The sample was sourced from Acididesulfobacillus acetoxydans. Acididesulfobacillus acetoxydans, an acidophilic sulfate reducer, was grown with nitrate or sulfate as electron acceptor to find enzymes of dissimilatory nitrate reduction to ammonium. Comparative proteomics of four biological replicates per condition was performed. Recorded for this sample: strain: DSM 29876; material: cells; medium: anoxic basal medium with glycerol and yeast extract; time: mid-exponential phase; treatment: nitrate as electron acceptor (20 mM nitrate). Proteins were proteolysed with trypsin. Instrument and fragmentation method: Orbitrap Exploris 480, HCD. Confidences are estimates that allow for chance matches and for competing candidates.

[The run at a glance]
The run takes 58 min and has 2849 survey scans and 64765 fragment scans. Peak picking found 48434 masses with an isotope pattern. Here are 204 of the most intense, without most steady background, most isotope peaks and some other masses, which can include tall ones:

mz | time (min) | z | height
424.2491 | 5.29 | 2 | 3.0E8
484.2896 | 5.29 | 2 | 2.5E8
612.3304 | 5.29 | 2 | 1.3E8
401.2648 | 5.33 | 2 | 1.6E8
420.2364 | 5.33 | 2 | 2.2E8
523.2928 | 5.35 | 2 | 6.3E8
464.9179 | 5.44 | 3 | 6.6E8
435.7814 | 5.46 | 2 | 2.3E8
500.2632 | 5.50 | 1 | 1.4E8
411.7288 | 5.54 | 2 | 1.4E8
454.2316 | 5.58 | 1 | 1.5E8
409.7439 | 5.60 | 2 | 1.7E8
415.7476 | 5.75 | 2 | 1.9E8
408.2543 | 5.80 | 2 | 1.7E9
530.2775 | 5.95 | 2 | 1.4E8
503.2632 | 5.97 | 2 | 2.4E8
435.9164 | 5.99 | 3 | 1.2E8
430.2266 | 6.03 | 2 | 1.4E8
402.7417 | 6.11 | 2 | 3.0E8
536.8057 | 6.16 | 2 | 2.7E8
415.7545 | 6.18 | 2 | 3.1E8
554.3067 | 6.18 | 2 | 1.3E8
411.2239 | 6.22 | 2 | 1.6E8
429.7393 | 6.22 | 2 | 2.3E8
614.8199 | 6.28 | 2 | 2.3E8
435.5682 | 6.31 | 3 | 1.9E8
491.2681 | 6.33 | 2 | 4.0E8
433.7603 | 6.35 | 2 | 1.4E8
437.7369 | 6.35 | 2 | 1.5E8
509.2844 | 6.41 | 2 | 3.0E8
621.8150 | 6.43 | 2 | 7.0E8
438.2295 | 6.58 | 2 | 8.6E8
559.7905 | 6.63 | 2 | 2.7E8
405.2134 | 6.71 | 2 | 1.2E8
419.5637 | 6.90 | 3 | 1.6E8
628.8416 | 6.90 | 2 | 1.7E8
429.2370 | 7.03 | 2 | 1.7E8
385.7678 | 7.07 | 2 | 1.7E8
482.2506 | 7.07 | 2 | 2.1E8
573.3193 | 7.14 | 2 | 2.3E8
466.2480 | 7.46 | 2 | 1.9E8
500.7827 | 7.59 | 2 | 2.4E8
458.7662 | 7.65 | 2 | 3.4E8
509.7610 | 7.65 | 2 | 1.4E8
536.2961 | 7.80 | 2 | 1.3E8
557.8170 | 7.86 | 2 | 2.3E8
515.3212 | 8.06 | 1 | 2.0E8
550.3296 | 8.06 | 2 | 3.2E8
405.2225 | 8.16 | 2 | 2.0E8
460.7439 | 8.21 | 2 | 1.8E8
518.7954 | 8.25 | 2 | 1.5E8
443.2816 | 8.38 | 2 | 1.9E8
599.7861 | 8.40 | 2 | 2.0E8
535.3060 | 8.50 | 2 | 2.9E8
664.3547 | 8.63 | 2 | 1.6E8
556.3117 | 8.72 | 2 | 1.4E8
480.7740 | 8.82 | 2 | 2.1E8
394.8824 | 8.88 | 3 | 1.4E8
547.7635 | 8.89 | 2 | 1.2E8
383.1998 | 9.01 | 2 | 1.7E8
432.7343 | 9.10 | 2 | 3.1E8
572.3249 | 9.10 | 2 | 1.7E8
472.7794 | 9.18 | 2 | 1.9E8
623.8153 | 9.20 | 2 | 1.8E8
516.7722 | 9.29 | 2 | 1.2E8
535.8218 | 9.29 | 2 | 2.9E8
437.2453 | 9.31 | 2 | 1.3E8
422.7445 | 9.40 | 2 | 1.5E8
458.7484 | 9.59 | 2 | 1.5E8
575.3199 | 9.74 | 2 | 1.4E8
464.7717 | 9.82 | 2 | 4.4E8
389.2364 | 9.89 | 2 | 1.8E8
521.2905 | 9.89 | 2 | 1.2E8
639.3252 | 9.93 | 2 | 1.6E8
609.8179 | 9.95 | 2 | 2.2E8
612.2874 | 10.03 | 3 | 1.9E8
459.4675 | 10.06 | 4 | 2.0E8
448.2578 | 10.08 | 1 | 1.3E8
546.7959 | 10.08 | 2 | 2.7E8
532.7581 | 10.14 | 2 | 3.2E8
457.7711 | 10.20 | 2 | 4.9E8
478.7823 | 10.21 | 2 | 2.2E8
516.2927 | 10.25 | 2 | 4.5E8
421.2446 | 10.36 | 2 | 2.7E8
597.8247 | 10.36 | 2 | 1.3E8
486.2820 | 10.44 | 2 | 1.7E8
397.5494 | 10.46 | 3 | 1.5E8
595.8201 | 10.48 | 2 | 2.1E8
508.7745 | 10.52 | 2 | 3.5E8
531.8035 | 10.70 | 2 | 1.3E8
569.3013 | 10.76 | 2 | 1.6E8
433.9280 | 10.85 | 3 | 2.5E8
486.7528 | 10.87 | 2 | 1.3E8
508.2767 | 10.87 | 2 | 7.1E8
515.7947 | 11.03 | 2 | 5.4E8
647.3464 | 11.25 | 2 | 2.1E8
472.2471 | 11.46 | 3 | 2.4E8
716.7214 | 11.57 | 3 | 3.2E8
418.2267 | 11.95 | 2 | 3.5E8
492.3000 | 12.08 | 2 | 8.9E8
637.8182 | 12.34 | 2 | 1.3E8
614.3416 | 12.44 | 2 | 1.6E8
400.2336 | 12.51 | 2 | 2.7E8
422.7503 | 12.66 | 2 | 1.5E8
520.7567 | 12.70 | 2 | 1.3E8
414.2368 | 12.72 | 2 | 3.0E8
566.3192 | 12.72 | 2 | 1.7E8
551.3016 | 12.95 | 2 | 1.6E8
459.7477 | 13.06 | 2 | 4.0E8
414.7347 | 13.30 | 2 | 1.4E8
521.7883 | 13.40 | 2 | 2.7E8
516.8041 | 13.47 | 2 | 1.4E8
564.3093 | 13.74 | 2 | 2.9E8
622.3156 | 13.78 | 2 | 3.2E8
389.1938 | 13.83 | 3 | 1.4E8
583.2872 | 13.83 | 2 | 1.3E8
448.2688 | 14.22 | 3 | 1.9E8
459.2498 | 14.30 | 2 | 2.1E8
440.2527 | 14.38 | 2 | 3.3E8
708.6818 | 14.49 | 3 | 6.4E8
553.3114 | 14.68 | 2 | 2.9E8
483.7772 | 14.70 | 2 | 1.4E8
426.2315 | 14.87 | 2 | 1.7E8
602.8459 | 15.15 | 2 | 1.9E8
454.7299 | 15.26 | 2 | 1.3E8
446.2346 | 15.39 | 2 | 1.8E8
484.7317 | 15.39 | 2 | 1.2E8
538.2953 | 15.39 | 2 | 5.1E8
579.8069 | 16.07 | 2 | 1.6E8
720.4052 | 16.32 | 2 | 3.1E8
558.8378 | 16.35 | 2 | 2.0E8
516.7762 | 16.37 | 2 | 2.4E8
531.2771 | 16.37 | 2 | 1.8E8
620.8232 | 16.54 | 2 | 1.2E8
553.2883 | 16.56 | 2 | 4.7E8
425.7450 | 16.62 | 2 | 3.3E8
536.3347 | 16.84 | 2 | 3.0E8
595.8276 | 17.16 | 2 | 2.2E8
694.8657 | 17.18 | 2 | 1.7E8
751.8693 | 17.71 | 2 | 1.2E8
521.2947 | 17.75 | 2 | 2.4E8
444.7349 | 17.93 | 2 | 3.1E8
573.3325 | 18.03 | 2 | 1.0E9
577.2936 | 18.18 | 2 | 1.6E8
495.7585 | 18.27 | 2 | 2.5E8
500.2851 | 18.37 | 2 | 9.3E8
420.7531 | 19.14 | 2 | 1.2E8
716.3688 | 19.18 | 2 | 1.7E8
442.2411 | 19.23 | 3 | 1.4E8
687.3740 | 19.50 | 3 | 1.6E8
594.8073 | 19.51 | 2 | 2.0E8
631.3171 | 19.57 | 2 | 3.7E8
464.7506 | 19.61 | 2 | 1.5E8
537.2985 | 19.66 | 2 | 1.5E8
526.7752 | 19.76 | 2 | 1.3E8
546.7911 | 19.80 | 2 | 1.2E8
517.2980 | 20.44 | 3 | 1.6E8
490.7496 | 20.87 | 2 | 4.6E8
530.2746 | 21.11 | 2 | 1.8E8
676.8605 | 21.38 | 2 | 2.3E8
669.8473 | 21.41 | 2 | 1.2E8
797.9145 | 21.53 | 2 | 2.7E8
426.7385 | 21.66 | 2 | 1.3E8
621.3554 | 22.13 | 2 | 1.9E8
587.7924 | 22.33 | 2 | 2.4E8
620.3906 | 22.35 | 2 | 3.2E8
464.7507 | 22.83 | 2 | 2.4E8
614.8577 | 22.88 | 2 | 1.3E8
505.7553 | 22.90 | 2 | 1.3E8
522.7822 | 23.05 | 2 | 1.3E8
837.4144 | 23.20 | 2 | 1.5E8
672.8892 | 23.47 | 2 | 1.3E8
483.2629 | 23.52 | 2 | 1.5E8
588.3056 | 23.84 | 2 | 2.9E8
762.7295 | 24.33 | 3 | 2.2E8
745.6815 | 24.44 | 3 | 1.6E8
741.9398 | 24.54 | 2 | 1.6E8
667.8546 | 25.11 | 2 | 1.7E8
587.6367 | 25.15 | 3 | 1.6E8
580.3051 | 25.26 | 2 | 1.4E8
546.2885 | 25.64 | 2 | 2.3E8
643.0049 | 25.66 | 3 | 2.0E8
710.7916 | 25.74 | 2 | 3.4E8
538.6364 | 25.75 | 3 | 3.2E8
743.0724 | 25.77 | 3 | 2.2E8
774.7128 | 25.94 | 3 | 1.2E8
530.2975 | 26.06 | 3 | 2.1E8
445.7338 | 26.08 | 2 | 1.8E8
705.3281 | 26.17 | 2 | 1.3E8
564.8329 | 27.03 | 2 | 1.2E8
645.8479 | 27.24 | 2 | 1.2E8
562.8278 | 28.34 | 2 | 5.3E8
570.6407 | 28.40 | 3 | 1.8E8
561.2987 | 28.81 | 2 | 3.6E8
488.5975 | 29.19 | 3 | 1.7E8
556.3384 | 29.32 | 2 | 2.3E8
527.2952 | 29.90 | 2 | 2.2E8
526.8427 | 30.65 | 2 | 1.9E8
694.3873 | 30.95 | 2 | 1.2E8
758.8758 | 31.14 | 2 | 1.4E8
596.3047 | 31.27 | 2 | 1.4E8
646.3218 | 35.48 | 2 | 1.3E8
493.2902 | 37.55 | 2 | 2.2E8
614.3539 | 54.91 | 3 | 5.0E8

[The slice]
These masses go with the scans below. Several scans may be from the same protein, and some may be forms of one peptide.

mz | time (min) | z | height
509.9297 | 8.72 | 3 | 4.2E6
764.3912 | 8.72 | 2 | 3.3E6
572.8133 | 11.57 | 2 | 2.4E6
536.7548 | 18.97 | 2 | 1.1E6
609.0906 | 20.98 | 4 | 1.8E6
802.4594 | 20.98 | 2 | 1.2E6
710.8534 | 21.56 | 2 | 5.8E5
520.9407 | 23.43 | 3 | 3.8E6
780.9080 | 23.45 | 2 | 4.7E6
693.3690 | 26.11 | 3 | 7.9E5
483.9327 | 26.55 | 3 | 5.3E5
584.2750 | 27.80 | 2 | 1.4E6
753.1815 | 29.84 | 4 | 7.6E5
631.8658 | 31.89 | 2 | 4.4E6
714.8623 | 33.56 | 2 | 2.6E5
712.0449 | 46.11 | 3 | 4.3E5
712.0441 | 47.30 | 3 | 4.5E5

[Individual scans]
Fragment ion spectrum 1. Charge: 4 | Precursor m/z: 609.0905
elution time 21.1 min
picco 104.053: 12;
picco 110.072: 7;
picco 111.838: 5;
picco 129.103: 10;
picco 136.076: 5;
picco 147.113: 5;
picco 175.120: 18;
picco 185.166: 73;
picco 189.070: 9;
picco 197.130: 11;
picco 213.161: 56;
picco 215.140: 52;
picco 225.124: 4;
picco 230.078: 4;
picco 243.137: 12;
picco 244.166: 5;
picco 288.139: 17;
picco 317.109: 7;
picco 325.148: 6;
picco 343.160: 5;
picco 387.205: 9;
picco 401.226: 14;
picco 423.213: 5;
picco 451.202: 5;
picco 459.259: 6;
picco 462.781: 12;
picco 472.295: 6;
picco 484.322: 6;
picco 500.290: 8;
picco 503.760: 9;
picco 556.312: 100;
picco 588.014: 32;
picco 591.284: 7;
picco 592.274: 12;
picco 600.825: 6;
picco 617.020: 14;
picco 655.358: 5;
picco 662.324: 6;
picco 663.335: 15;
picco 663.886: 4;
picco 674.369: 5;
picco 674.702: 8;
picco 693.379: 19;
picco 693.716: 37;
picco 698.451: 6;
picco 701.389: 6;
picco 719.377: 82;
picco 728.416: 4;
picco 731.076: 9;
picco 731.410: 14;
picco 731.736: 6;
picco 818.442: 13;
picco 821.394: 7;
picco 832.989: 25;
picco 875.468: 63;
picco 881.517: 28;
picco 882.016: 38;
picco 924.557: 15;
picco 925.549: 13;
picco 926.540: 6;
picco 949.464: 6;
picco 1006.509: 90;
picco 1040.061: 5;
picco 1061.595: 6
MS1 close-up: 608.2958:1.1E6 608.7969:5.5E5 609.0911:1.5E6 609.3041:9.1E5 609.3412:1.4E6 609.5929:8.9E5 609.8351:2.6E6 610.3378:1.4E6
Possible identities:
1) EILGGDSPPLQHKHPETLPLVR, 99%
Protein: Glycosyl transferase, family 1 (DEACI_0194, A0A8S0W1M8)
Peak labels:
110.072,imm H
175.120,y1
215.140,a2
225.124,b2-H2O
230.078,internal-GGD
243.137,b2
317.109,internal-GGDS
343.160,internal-LGGD
462.781,y8^2
484.322,y4
588.014,y15^3
617.020,y16^3
655.358,y17^3
663.886,y11^2
674.369,y18^3
674.702,y18^3 iso1
693.379,y19^3
693.716,y19^3 iso1
698.451,y6
731.076,y20^3
731.410,y20^3 iso1
832.989,y14^2
881.517,y15^2
882.016,y15^2 iso1
924.557,y8
1061.595,y9
Likely co-fragmented peptide: VIMGVYPPSAGK, 2+, precursor 609.83. Ions: y1 147.113, b2 213.161, b4 401.226, y5 459.259, b5 500.290, y6 556.312, y7 719.377, y8 818.442, y9 875.468, y10 1006.509

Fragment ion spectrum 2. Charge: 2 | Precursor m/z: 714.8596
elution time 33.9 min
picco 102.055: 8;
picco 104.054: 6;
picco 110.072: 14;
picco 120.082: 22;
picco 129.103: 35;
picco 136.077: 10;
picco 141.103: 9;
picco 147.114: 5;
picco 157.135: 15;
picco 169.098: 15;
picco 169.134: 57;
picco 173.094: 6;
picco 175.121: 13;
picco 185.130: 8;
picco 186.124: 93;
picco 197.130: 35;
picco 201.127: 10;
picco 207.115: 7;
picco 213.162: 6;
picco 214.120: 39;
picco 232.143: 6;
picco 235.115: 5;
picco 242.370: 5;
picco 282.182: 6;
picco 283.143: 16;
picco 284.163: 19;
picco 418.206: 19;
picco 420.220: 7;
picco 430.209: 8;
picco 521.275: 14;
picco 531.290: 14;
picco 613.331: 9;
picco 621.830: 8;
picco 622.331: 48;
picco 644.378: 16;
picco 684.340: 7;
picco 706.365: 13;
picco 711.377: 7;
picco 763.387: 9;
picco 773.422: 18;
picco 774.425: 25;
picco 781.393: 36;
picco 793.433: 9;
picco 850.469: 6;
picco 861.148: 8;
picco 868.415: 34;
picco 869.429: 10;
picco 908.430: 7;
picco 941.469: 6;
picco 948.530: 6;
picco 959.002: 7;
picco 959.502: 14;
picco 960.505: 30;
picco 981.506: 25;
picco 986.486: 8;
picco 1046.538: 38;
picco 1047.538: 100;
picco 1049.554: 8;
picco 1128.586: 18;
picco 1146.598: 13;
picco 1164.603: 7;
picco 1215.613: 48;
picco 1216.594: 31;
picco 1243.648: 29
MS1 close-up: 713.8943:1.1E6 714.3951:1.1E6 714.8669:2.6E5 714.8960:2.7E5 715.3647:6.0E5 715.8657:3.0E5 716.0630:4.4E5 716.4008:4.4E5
Possible identities:
1) NVSFLSPYTWSK, 90%
Protein: Pentapeptide repeat (DEACI_0300, A0A8S0WKW9)
Peak labels:
120.082,imm F
129.103,y1-H2O
136.077,imm Y
147.114,y1
186.124,a2
214.120,b2
283.143,b3-H2O
430.209,b4-H2O
521.275,y4
684.340,y5
763.387,y6-H2O
781.393,y6
868.415,y7
981.506,y8
1128.586,y9
1215.613,y10
Likely co-fragmented peptide: IAPVSWELLGEGR, 2+, precursor 713.89. Ions: y1 175.121, b2 185.130, y2 232.143, b3 282.182, y4 418.206, y5 531.290, y6 644.378, y7 773.422, y8 959.502, y9 1046.538

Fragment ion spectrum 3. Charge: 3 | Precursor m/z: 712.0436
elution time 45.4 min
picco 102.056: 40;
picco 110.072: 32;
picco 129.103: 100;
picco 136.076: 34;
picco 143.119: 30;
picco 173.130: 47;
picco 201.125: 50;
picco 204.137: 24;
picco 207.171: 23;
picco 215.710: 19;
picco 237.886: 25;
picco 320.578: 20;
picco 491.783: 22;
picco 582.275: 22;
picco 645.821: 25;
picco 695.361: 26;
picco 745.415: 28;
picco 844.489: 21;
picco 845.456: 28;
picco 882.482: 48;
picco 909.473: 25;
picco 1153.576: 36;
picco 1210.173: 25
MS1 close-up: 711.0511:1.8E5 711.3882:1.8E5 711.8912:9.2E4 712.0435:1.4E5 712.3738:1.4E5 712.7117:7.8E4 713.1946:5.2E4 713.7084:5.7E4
Possible identities:
1) RPEPNVSEIMHVIGELEGK, 60%
2) other, 40%
Protein: Ribose-phosphate pyrophosphokinase (prs, A0A8S0WE65), if the peptide is right
Peak labels:
102.056,imm E
110.072,imm H
129.103,y1-H2O
204.137,y2
645.821,b11^2
695.361,b12^2
745.415,y7
844.489,y8
1153.576,b10

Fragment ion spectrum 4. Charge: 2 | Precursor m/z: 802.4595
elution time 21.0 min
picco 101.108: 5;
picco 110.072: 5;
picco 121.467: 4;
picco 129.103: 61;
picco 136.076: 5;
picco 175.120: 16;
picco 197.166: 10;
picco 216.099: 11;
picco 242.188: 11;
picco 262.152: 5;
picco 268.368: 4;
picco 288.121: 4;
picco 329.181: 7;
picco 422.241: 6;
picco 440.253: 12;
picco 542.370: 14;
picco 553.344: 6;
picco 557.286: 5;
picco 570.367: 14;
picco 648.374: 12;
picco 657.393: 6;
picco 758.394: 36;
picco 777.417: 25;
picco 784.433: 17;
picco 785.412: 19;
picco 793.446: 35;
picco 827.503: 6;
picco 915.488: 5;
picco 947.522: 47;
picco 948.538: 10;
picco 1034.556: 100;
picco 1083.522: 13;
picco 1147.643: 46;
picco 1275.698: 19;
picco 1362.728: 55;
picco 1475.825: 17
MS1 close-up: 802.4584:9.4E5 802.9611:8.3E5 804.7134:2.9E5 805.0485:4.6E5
Possible identities:
1) KLSQLSGIETATISR, 99%
Protein: Cro/C1-type HTH domain protein (DEACI_0087, A0A8S0Y1G7)
Peak labels:
101.108,a1
175.120,y1
216.099,internal-SQ
242.188,b2
262.152,y2
329.181,internal-LSQ
440.253,b4-NH3
542.370,a5
553.344,b5-NH3
570.367,b5
648.374,y6
657.393,b6
777.417,y7
793.446,precursor-H2O^2
827.503,b8
947.522,y9
1034.556,y10
1147.643,y11
1275.698,y12
1362.728,y13
1475.825,y14

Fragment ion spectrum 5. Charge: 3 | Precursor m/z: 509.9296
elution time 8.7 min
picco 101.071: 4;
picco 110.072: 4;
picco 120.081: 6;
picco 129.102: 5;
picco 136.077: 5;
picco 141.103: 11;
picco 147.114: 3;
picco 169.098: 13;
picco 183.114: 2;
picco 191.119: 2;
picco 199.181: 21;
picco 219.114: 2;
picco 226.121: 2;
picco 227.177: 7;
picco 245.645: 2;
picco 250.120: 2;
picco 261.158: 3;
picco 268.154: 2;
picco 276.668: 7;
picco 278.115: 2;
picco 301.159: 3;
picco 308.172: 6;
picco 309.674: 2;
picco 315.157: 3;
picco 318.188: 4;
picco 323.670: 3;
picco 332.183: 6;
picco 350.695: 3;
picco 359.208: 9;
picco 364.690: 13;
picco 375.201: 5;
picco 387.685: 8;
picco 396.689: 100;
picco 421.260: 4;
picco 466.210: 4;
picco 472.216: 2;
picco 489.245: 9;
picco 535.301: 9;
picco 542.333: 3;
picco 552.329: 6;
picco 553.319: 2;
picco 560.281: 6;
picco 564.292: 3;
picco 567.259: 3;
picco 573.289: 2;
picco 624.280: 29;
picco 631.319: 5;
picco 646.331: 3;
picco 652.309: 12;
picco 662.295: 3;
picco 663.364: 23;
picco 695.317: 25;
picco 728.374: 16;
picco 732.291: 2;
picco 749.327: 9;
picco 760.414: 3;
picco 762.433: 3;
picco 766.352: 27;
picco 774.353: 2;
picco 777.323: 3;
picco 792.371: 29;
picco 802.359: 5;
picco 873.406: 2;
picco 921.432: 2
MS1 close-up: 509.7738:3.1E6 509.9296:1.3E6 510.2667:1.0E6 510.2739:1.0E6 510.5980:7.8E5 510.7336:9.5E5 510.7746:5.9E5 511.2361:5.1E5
Possible identities:
1) VAHINQVNYNNGGK, 99%
Protein: Glycosyl transferase, family 1 (DEACI_0194, A0A8S0W1M8)
Peak labels:
101.071,imm Q
110.072,imm H
129.102,y1-H2O
136.077,imm Y
147.114,y1
261.158,y3
268.154,b5^2
308.172,b3
323.670,b6-NH3^2
332.183,b6^2
375.201,y4
421.260,b4
472.216,y5-NH3
489.245,y5
535.301,b5
646.331,b6-NH3
652.309,y6
663.364,b6
749.327,y7-NH3
762.433,b7
766.352,y7
Likely co-fragmented peptide: LIPAGTGM(+15.99)SR, 2+, precursor 509.77. Ions: b2 227.177, y4 466.210, y5 567.259, y6 624.280, y7 695.317, y8 792.371

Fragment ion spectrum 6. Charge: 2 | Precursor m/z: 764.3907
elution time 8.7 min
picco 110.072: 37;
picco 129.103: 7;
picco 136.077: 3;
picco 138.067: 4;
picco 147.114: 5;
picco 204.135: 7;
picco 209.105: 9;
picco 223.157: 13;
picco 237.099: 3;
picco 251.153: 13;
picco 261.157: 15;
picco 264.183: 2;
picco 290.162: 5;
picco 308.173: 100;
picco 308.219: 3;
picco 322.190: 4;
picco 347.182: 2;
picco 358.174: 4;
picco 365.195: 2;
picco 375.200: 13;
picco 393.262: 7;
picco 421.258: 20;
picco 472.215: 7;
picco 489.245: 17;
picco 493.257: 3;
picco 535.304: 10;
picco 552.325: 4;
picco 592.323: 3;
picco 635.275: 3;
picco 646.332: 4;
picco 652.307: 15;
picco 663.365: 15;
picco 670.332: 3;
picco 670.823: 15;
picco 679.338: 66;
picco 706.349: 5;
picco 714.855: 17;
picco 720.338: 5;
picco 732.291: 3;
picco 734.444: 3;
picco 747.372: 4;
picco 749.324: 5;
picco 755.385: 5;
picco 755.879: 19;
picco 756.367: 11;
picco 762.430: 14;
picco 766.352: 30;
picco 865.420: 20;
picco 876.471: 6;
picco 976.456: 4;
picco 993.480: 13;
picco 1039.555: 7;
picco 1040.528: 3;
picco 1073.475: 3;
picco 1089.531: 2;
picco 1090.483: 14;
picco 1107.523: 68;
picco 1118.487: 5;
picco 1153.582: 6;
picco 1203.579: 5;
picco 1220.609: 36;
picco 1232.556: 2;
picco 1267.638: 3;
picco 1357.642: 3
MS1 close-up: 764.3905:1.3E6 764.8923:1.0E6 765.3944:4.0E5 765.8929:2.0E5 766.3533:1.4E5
The same neutral mass as scan 5, in a different charge state and at about the same time. The peaks in common include scan 5's b6, b7, y1, y3, y4, y5, y6 and y7.
Possible identities:
1) VAHINQVNYNNGGK, 99%
Protein: Glycosyl transferase, family 1 (DEACI_0194, A0A8S0W1M8)
Peak labels:
110.072,imm H
129.103,y1-H2O
136.077,imm Y
147.114,y1
204.135,y2
209.105,internal-AH
223.157,internal-HI-CO
251.153,internal-HI
261.157,y3
290.162,b3-H2O
308.173,b3
322.190,internal-AHI
358.174,y4-NH3
365.195,internal-HIN
375.200,y4
393.262,a4
421.258,b4
472.215,y5-NH3
489.245,y5
493.257,internal-HINQ
535.304,b5
646.332,b6-NH3
652.307,y6
663.365,b6
670.823,y12-NH3^2
679.338,y12^2
706.349,y13-NH3^2
714.855,y13^2
749.324,y7-NH3
755.385,precursor-H2O^2
755.879,precursor-NH3^2
762.430,b7
766.352,y7
865.420,y8
876.471,b8
976.456,y9-NH3
993.480,y9
1107.523,y10
1153.582,b10
1203.579,y11-NH3
1220.609,y11

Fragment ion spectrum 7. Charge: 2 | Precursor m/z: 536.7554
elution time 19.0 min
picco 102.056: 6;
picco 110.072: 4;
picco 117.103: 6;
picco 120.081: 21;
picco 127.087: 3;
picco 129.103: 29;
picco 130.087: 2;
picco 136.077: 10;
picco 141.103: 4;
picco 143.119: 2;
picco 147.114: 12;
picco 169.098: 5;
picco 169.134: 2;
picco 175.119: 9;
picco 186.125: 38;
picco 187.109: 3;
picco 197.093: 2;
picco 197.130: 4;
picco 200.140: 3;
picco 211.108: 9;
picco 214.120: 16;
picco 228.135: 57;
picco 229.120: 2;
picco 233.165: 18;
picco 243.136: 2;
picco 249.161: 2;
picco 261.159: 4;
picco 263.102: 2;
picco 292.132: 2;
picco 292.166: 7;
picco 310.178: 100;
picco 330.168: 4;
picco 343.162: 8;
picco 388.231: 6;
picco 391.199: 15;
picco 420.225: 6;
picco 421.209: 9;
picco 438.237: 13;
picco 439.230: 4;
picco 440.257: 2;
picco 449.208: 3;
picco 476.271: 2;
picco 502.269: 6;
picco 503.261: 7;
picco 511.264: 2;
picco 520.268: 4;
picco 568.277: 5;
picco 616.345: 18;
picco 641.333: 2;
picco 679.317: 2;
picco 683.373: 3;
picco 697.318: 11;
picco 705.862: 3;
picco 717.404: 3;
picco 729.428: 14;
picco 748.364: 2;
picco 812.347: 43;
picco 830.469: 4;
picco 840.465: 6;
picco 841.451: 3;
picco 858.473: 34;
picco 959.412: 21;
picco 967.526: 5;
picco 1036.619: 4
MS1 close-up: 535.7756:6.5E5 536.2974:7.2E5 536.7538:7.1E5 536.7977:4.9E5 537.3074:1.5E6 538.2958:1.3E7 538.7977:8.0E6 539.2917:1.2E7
Possible identities:
1) LFDEEYTR, 99%
Protein: Cro/C1-type HTH domain protein (DEACI_0087, A0A8S0Y1G7)
Peak labels:
102.056,imm E
120.081,imm F
136.077,imm Y
175.119,y1
233.165,a2
261.159,b2
439.230,y3
568.277,y4
697.318,y5
812.347,y6
959.412,y7
Likely co-fragmented peptide: NVEIIDNVR, 2+, precursor 536.30. Ions: b2 214.120, b3 343.162, y3 388.231, y4 503.261, y5 616.345, y6 729.428, y7 858.473

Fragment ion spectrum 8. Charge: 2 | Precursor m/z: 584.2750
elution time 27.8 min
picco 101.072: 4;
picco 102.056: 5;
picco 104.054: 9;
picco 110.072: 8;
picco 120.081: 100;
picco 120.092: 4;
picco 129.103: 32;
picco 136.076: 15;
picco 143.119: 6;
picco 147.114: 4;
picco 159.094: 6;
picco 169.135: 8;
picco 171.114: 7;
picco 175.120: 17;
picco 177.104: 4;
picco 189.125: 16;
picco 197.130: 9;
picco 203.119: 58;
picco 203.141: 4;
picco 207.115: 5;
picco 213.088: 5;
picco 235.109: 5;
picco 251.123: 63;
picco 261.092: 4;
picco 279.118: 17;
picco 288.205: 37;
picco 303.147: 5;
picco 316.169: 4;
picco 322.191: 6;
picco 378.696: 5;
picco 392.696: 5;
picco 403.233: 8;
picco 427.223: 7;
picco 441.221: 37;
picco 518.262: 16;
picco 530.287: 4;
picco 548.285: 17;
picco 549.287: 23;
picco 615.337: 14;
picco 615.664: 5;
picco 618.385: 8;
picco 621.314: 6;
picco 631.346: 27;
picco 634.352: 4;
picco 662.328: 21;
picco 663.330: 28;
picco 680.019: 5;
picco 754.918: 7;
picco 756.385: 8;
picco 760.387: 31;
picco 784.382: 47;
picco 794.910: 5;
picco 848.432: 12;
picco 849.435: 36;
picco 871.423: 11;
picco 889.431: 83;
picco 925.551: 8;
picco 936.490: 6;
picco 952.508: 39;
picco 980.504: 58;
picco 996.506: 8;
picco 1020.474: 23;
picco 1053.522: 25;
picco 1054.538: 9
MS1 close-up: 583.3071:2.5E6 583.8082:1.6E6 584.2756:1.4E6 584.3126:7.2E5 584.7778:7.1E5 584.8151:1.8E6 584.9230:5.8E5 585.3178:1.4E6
Possible identities:
1) FMEELDDLR, 99%
Protein: Transcriptional repressor NrdR (nrdR, A0A8S0WEE0)
Peak labels:
102.056,imm E
104.054,imm M
120.081,imm F
175.120,y1
251.123,a2
279.118,b2
288.205,y2
403.233,y3
518.262,y4
631.346,y5
760.387,y6
871.423,y7-H2O
889.431,y7
1020.474,y8

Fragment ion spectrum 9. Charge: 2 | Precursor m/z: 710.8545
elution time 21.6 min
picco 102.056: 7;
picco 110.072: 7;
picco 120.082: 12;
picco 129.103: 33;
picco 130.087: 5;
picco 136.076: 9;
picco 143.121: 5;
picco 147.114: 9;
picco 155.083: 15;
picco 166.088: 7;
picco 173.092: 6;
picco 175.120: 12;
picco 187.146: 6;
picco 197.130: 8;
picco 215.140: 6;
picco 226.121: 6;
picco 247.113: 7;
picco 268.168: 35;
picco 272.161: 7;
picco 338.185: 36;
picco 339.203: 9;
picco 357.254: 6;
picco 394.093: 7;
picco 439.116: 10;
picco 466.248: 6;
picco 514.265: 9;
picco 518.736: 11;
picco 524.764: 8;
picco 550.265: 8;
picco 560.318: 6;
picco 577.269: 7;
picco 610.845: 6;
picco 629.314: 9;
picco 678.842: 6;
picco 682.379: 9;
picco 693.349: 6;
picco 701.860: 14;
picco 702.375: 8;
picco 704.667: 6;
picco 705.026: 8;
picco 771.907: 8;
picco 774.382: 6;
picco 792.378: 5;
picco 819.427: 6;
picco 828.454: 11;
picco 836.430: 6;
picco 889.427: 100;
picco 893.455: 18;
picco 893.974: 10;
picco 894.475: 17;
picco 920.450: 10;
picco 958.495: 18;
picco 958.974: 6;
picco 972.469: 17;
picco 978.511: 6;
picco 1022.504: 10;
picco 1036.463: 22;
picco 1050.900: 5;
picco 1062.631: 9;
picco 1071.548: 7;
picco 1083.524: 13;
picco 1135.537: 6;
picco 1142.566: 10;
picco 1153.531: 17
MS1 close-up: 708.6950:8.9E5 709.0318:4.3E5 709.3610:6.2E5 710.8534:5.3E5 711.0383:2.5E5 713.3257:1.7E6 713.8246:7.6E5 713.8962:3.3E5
Possible identities:
1) ITAVM(+15.99)PYYGYAR, 99%
Protein: Ribose-phosphate pyrophosphokinase (prs, A0A8S0WE65)
Peak labels:
136.076,imm Y
175.120,y1
187.146,a2
197.130,b2-H2O
215.140,b2
268.168,b3-H2O
272.161,internal-TAV
466.248,y4
514.265,b5-H2O
518.736,y8^2
629.314,y5
701.860,precursor-H2O^2
774.382,b7-H2O
792.378,y6
889.427,y7
972.469,y8-CH4SO
1036.463,y8
1135.537,y9
1142.566,y10-CH4SO

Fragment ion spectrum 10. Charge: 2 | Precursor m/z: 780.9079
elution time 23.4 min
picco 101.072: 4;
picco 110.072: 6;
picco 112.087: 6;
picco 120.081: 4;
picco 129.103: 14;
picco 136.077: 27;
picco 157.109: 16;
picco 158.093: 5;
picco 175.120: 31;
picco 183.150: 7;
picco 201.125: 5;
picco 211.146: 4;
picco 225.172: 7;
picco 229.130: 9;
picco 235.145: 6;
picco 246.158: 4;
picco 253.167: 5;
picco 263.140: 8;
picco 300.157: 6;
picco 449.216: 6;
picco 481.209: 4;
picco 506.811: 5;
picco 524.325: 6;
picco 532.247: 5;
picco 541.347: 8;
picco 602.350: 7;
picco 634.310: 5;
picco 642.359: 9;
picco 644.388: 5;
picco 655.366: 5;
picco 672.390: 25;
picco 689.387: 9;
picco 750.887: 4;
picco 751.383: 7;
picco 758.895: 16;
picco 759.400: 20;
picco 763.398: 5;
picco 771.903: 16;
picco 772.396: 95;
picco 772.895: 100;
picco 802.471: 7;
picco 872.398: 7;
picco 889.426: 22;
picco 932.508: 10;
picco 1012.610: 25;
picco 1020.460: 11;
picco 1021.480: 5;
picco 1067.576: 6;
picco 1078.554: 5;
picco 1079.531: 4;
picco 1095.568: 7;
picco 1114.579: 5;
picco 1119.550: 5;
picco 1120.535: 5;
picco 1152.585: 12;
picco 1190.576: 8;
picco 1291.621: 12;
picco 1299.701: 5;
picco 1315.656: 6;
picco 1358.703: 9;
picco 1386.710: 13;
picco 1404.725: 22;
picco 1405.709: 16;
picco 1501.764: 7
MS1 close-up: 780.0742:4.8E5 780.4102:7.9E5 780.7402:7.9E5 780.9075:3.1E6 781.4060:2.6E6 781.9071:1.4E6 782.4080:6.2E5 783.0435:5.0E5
Possible identities:
1) RITAVMPYYGYAR, 99%
Protein: Ribose-phosphate pyrophosphokinase (prs, A0A8S0WE65)
Peak labels:
112.087,imm R-NH3
136.077,imm Y
157.109,y1-H2O
158.093,y1-NH3
175.120,y1
229.130,y2-NH3
246.158,y2
253.167,b2-NH3
449.216,y4-NH3
481.209,internal-PYYG
524.325,b5-NH3
541.347,b5
655.366,b6-NH3
672.390,b6
771.903,precursor-H2O^2
772.396,precursor-NH3^2
772.895,precursor-NH3^2 iso1
872.398,y7-NH3
889.426,y7
932.508,b8
1020.460,y8
1067.576,a9
1078.554,b9-NH3
1095.568,b9
1119.550,y9
1152.585,b10
1190.576,y10
1291.621,y11
1315.656,b11
1358.703,a12
1386.710,b12
1404.725,y12

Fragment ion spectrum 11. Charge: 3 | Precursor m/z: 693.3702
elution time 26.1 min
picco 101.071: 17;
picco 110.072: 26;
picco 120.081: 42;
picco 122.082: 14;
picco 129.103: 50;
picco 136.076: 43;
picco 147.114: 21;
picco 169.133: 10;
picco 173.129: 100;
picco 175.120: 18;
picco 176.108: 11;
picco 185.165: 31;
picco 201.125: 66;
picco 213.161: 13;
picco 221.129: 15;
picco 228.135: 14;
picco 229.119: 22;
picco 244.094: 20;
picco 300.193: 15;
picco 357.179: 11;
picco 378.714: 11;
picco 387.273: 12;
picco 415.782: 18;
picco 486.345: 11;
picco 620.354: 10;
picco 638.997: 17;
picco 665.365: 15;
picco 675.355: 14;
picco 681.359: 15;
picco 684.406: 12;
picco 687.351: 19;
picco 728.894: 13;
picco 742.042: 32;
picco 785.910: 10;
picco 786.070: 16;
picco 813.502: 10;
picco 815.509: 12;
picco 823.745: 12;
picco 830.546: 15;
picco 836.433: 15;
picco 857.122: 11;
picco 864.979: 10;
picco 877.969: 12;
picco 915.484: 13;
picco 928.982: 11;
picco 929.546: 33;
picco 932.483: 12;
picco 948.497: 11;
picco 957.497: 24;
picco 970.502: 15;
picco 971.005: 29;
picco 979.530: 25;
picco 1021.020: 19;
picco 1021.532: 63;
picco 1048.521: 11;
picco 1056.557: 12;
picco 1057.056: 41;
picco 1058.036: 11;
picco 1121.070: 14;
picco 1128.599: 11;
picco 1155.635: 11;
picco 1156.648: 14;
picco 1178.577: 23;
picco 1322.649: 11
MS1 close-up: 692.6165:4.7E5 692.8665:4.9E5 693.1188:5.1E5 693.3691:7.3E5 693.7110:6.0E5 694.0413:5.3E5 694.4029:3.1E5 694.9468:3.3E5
Possible identities:
1) FTTYEKYEDAPFLVVKK, 90%
Protein: Transcriptional repressor NrdR (nrdR, A0A8S0WEE0)
Peak labels:
120.081,imm F
129.103,y1-H2O
136.076,imm Y
147.114,y1
221.129,a2
415.782,y7^2
687.351,precursor-H2O^3
830.546,y7
864.979,y14^2
915.484,y15^2
957.497,b16-H2O^2

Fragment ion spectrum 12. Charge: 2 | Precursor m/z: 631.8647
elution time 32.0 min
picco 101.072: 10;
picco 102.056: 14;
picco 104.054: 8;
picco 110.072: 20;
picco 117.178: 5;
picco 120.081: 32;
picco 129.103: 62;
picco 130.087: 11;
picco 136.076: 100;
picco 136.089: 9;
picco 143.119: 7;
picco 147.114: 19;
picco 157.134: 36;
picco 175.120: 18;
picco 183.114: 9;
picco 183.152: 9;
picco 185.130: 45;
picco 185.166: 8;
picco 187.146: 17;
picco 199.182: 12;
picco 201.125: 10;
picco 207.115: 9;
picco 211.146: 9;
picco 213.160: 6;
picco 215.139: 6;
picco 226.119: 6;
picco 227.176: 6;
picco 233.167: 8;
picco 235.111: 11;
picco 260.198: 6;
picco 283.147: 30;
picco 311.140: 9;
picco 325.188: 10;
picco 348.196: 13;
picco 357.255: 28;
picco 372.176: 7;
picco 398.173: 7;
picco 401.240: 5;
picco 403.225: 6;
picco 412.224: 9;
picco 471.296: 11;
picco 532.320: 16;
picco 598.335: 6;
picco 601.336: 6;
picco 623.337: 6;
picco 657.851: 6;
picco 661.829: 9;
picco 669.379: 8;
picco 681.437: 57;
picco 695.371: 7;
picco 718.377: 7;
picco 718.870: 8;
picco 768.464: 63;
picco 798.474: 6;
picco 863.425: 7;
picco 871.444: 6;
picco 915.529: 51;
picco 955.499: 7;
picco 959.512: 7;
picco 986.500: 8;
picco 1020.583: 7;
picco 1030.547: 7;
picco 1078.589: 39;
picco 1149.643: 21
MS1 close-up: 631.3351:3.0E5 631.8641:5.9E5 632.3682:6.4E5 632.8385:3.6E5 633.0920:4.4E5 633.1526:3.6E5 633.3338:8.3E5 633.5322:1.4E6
Possible identities:
1) IAYFSPLNPLK, 99%
Protein: Glycosyl transferase, family 1 (DEACI_0194, A0A8S0W1M8)
Peak labels:
120.081,imm F
129.103,y1-H2O
130.087,y1-NH3
136.076,imm Y
147.114,y1
157.134,a2
183.152,internal-PL-CO
185.130,b2
207.115,internal-AY-CO
211.146,internal-PL
235.111,internal-AY
260.198,y2
283.147,internal-YF-CO
311.140,internal-YF
325.188,internal-PLN
348.196,b3
357.255,y3
398.173,internal-YFS
412.224,internal-SPLN
471.296,y4
681.437,y6
768.464,y7
915.529,y8
986.500,b9-NH3
1078.589,y9
1149.643,y10

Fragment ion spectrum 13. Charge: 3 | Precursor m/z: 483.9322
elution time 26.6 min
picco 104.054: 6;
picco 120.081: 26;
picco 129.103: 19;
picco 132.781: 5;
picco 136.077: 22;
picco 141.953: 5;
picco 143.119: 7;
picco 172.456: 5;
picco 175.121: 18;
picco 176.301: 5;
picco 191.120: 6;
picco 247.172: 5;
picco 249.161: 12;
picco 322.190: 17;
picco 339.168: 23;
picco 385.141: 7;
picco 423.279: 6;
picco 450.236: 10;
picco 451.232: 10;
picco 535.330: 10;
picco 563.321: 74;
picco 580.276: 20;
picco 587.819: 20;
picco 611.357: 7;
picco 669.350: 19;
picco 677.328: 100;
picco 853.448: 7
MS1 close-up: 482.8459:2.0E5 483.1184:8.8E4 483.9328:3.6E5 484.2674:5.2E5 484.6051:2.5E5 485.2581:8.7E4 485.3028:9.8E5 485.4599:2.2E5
Possible identities:
1) KTGYIPLPEFER, 99%
Protein: Glycosyl transferase, family 1 (DEACI_0194, A0A8S0W1M8)
Peak labels:
120.081,imm F
136.077,imm Y
175.121,y1
339.168,y5^2
450.236,b4
451.232,y3
535.330,a5
563.321,b5
580.276,y4
677.328,y5

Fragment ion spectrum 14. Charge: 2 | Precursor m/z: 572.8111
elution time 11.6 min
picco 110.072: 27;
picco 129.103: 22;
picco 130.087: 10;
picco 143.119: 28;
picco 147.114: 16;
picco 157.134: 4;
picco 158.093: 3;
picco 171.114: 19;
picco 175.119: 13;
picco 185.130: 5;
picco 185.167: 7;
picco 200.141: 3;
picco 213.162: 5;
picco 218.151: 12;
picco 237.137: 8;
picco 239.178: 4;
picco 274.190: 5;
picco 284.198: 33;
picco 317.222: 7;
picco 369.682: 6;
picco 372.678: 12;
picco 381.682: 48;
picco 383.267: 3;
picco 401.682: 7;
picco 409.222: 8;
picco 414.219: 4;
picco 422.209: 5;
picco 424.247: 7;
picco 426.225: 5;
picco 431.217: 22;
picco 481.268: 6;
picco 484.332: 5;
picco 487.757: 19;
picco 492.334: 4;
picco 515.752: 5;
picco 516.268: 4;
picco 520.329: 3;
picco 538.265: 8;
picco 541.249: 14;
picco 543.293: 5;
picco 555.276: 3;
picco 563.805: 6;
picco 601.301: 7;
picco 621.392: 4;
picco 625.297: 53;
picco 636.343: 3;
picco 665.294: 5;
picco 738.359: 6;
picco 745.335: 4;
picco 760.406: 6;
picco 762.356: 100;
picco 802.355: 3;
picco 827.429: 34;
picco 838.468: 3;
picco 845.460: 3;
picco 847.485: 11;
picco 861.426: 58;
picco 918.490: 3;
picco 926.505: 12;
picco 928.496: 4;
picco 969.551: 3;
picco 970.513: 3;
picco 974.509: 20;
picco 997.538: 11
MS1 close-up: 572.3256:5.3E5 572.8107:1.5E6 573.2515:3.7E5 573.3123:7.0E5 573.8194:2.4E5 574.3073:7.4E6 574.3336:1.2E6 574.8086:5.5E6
Possible identities:
1) GIIVHSEYAR, 99%
Protein: Glycosyl transferase, family 1 (DEACI_0194, A0A8S0W1M8)
Peak labels:
110.072,imm H
143.119,a2
158.093,y1-NH3
171.114,b2
175.119,y1
185.167,internal-IV-CO
213.162,internal-IV
237.137,internal-VH
284.198,b3
372.678,y6-H2O^2
381.682,y6^2
383.267,b4
409.222,y3
422.209,y7-H2O^2
431.217,y7^2
487.757,y8^2
492.334,a5
520.329,b5
538.265,y4
563.805,precursor-H2O^2
625.297,y5
745.335,y6-NH3
762.356,y6
861.426,y7
970.513,b9
974.509,y8

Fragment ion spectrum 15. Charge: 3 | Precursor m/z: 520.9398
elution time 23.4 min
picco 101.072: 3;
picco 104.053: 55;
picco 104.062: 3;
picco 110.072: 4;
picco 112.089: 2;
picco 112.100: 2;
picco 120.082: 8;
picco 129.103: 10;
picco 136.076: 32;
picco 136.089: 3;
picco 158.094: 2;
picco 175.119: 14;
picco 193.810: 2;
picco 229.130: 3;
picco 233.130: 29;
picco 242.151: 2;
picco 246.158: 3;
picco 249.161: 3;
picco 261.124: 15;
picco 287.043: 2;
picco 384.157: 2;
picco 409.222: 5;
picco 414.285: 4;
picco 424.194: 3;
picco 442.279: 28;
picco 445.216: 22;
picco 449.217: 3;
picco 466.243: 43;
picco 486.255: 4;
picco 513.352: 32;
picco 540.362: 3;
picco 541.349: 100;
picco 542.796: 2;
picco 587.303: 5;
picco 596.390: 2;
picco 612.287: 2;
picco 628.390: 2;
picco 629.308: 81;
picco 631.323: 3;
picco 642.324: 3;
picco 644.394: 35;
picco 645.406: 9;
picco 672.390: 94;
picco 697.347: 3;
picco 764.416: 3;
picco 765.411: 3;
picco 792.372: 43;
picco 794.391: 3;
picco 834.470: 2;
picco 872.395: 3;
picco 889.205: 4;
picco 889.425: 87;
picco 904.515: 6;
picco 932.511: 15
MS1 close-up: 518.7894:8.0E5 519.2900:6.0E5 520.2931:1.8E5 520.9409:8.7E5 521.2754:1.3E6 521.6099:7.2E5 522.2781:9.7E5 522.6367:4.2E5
The same neutral mass as scan 10, in a different charge state and at about the same time. Shared peaks include scan 10's b5, b6, b8, y1, y2 and y7.
Possible identities:
1) RITAVMPYYGYAR, 99%
Protein: Ribose-phosphate pyrophosphokinase (prs, A0A8S0WE65)
Peak labels:
104.053,imm M
112.089,imm R-NH3
136.076,imm Y
158.094,y1-NH3
175.119,y1
229.130,y2-NH3
233.130,internal-PY-CO
246.158,y2
261.124,internal-PY
384.157,internal-YYG
409.222,y3
414.285,a4
442.279,b4
445.216,y7^2
449.217,y4-NH3
466.243,y4
513.352,a5
541.349,b5
612.287,y5-NH3
629.308,y5
644.394,a6
672.390,b6
792.372,y6
872.395,y7-NH3
889.425,y7
904.515,a8
932.511,b8

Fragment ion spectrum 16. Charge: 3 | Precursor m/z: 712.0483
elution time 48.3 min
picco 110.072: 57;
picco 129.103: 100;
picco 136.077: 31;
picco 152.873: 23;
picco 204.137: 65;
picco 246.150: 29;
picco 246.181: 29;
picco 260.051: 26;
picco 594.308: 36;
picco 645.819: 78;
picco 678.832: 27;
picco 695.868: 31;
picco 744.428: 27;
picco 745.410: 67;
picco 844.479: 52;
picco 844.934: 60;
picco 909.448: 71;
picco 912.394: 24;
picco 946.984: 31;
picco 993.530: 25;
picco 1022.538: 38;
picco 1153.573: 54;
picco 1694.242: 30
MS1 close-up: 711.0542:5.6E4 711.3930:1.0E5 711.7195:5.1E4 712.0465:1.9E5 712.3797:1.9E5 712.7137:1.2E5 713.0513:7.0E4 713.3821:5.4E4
Possible identities:
1) RPEPNVSEIMHVIGELEGK, 90%
Protein: Ribose-phosphate pyrophosphokinase (prs, A0A8S0WE65)
Peak labels:
110.072,imm H
129.103,y1-H2O
204.137,y2
594.308,b5
645.819,b11^2
745.410,y7
844.479,y8
844.934,b15^2
909.448,b8
1022.538,b9
1153.573,b10

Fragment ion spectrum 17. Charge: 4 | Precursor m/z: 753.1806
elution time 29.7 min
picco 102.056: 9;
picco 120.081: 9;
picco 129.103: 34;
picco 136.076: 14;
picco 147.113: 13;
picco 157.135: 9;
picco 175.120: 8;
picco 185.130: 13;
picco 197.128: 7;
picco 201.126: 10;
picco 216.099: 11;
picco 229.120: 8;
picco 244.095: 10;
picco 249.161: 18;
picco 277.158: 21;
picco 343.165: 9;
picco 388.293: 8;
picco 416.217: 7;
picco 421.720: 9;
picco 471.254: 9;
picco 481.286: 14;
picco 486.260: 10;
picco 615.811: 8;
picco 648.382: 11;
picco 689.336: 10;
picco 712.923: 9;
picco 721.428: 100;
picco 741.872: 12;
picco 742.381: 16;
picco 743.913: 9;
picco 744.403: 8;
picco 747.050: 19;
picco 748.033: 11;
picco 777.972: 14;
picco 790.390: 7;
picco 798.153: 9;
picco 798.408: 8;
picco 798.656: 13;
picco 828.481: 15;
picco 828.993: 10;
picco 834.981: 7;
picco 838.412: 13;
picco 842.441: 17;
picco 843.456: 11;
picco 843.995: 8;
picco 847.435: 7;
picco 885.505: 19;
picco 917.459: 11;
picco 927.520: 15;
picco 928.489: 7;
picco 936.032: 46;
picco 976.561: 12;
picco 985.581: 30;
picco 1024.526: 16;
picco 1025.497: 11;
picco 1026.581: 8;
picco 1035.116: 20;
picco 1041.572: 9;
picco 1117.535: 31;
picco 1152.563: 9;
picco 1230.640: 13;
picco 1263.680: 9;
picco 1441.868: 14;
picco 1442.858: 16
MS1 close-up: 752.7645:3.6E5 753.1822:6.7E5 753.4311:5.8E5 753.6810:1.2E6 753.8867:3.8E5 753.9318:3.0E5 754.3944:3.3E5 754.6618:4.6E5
Possible identities:
1) LADSVINEVVVTNTIPLSEDKRIDKLK, 90%
Protein: Ribose-phosphate pyrophosphokinase (prs, A0A8S0WE65)
Peak labels:
102.056,imm E
129.103,y1-H2O
147.113,y1
157.135,a2
185.130,b2
201.126,internal-VT
216.099,internal-TN
229.120,internal-EV
244.095,internal-NE
343.165,internal-NEV
388.293,y3
416.217,internal-VTNT
481.286,y12^3
486.260,b5
712.923,y12-NH3^2
721.428,y12^2
777.972,y13^2
828.481,y14^2
842.441,b8
885.505,y15^2
927.520,y16-NH3^2
936.032,y16^2
976.561,y17-H2O^2
985.581,y17^2
1026.581,y18-NH3^2
1035.116,y18^2
1441.868,y12

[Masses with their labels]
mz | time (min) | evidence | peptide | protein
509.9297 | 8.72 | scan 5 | VAHINQVNYNNGGK | Glycosyl transferase, family 1 (A0A8S0W1M8)
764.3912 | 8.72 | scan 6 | VAHINQVNYNNGGK | Glycosyl transferase, family 1 (A0A8S0W1M8)
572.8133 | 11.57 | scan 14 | GIIVHSEYAR | Glycosyl transferase, family 1 (A0A8S0W1M8)
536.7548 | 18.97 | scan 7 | LFDEEYTR | Cro/C1-type HTH domain protein (A0A8S0Y1G7)
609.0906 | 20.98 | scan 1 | EILGGDSPPLQHKHPETLPLVR | Glycosyl transferase, family 1 (A0A8S0W1M8)
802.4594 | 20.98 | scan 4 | KLSQLSGIETATISR | Cro/C1-type HTH domain protein (A0A8S0Y1G7)
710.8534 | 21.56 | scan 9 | ITAVM(+15.99)PYYGYAR | prs
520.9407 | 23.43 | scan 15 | RITAVMPYYGYAR | prs
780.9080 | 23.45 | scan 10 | RITAVMPYYGYAR | prs
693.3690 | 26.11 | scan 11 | FTTYEKYEDAPFLVVKK | nrdR
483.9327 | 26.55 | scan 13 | KTGYIPLPEFER | Glycosyl transferase, family 1 (A0A8S0W1M8)
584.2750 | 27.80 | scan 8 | FMEELDDLR | nrdR
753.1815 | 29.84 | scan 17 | LADSVINEVVVTNTIPLSEDKRIDKLK | prs
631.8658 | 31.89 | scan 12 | IAYFSPLNPLK | Glycosyl transferase, family 1 (A0A8S0W1M8)
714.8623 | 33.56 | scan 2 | NVSFLSPYTWSK | Pentapeptide repeat (A0A8S0WKW9)
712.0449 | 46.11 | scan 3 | RPEPNVSEIMHVIGELEGK (uncertain) | prs, if the peptide is right
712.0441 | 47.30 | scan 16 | RPEPNVSEIMHVIGELEGK | prs

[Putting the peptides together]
- Scans 1, 5, 6, 12, 13 and 14: 5 peptides of Glycosyl transferase, family 1 (DEACI_0194, A0A8S0W1M8). These scans cover residues 3-13, 139-160, 168-177, 190-203 and 276-287 of its 436 residues.
- Scans 4 and 7: 2 peptides of Cro/C1-type HTH domain protein (DEACI_0087, A0A8S0Y1G7). These scans cover residues 27-41 and 103-110 of its 225 residues.
- Scans 8 and 11: 2 peptides of Transcriptional repressor NrdR (nrdR, A0A8S0WEE0). These scans cover residues 38-54 and 140-148 of its 155 residues.
- Scans 9, 10, 15, 16 and 17: 4 peptides of Ribose-phosphate pyrophosphokinase (prs, A0A8S0WE65). These scans cover residues 86-98, 196-214 and 261-287 of its 313 residues. Scan 3 may belong here too.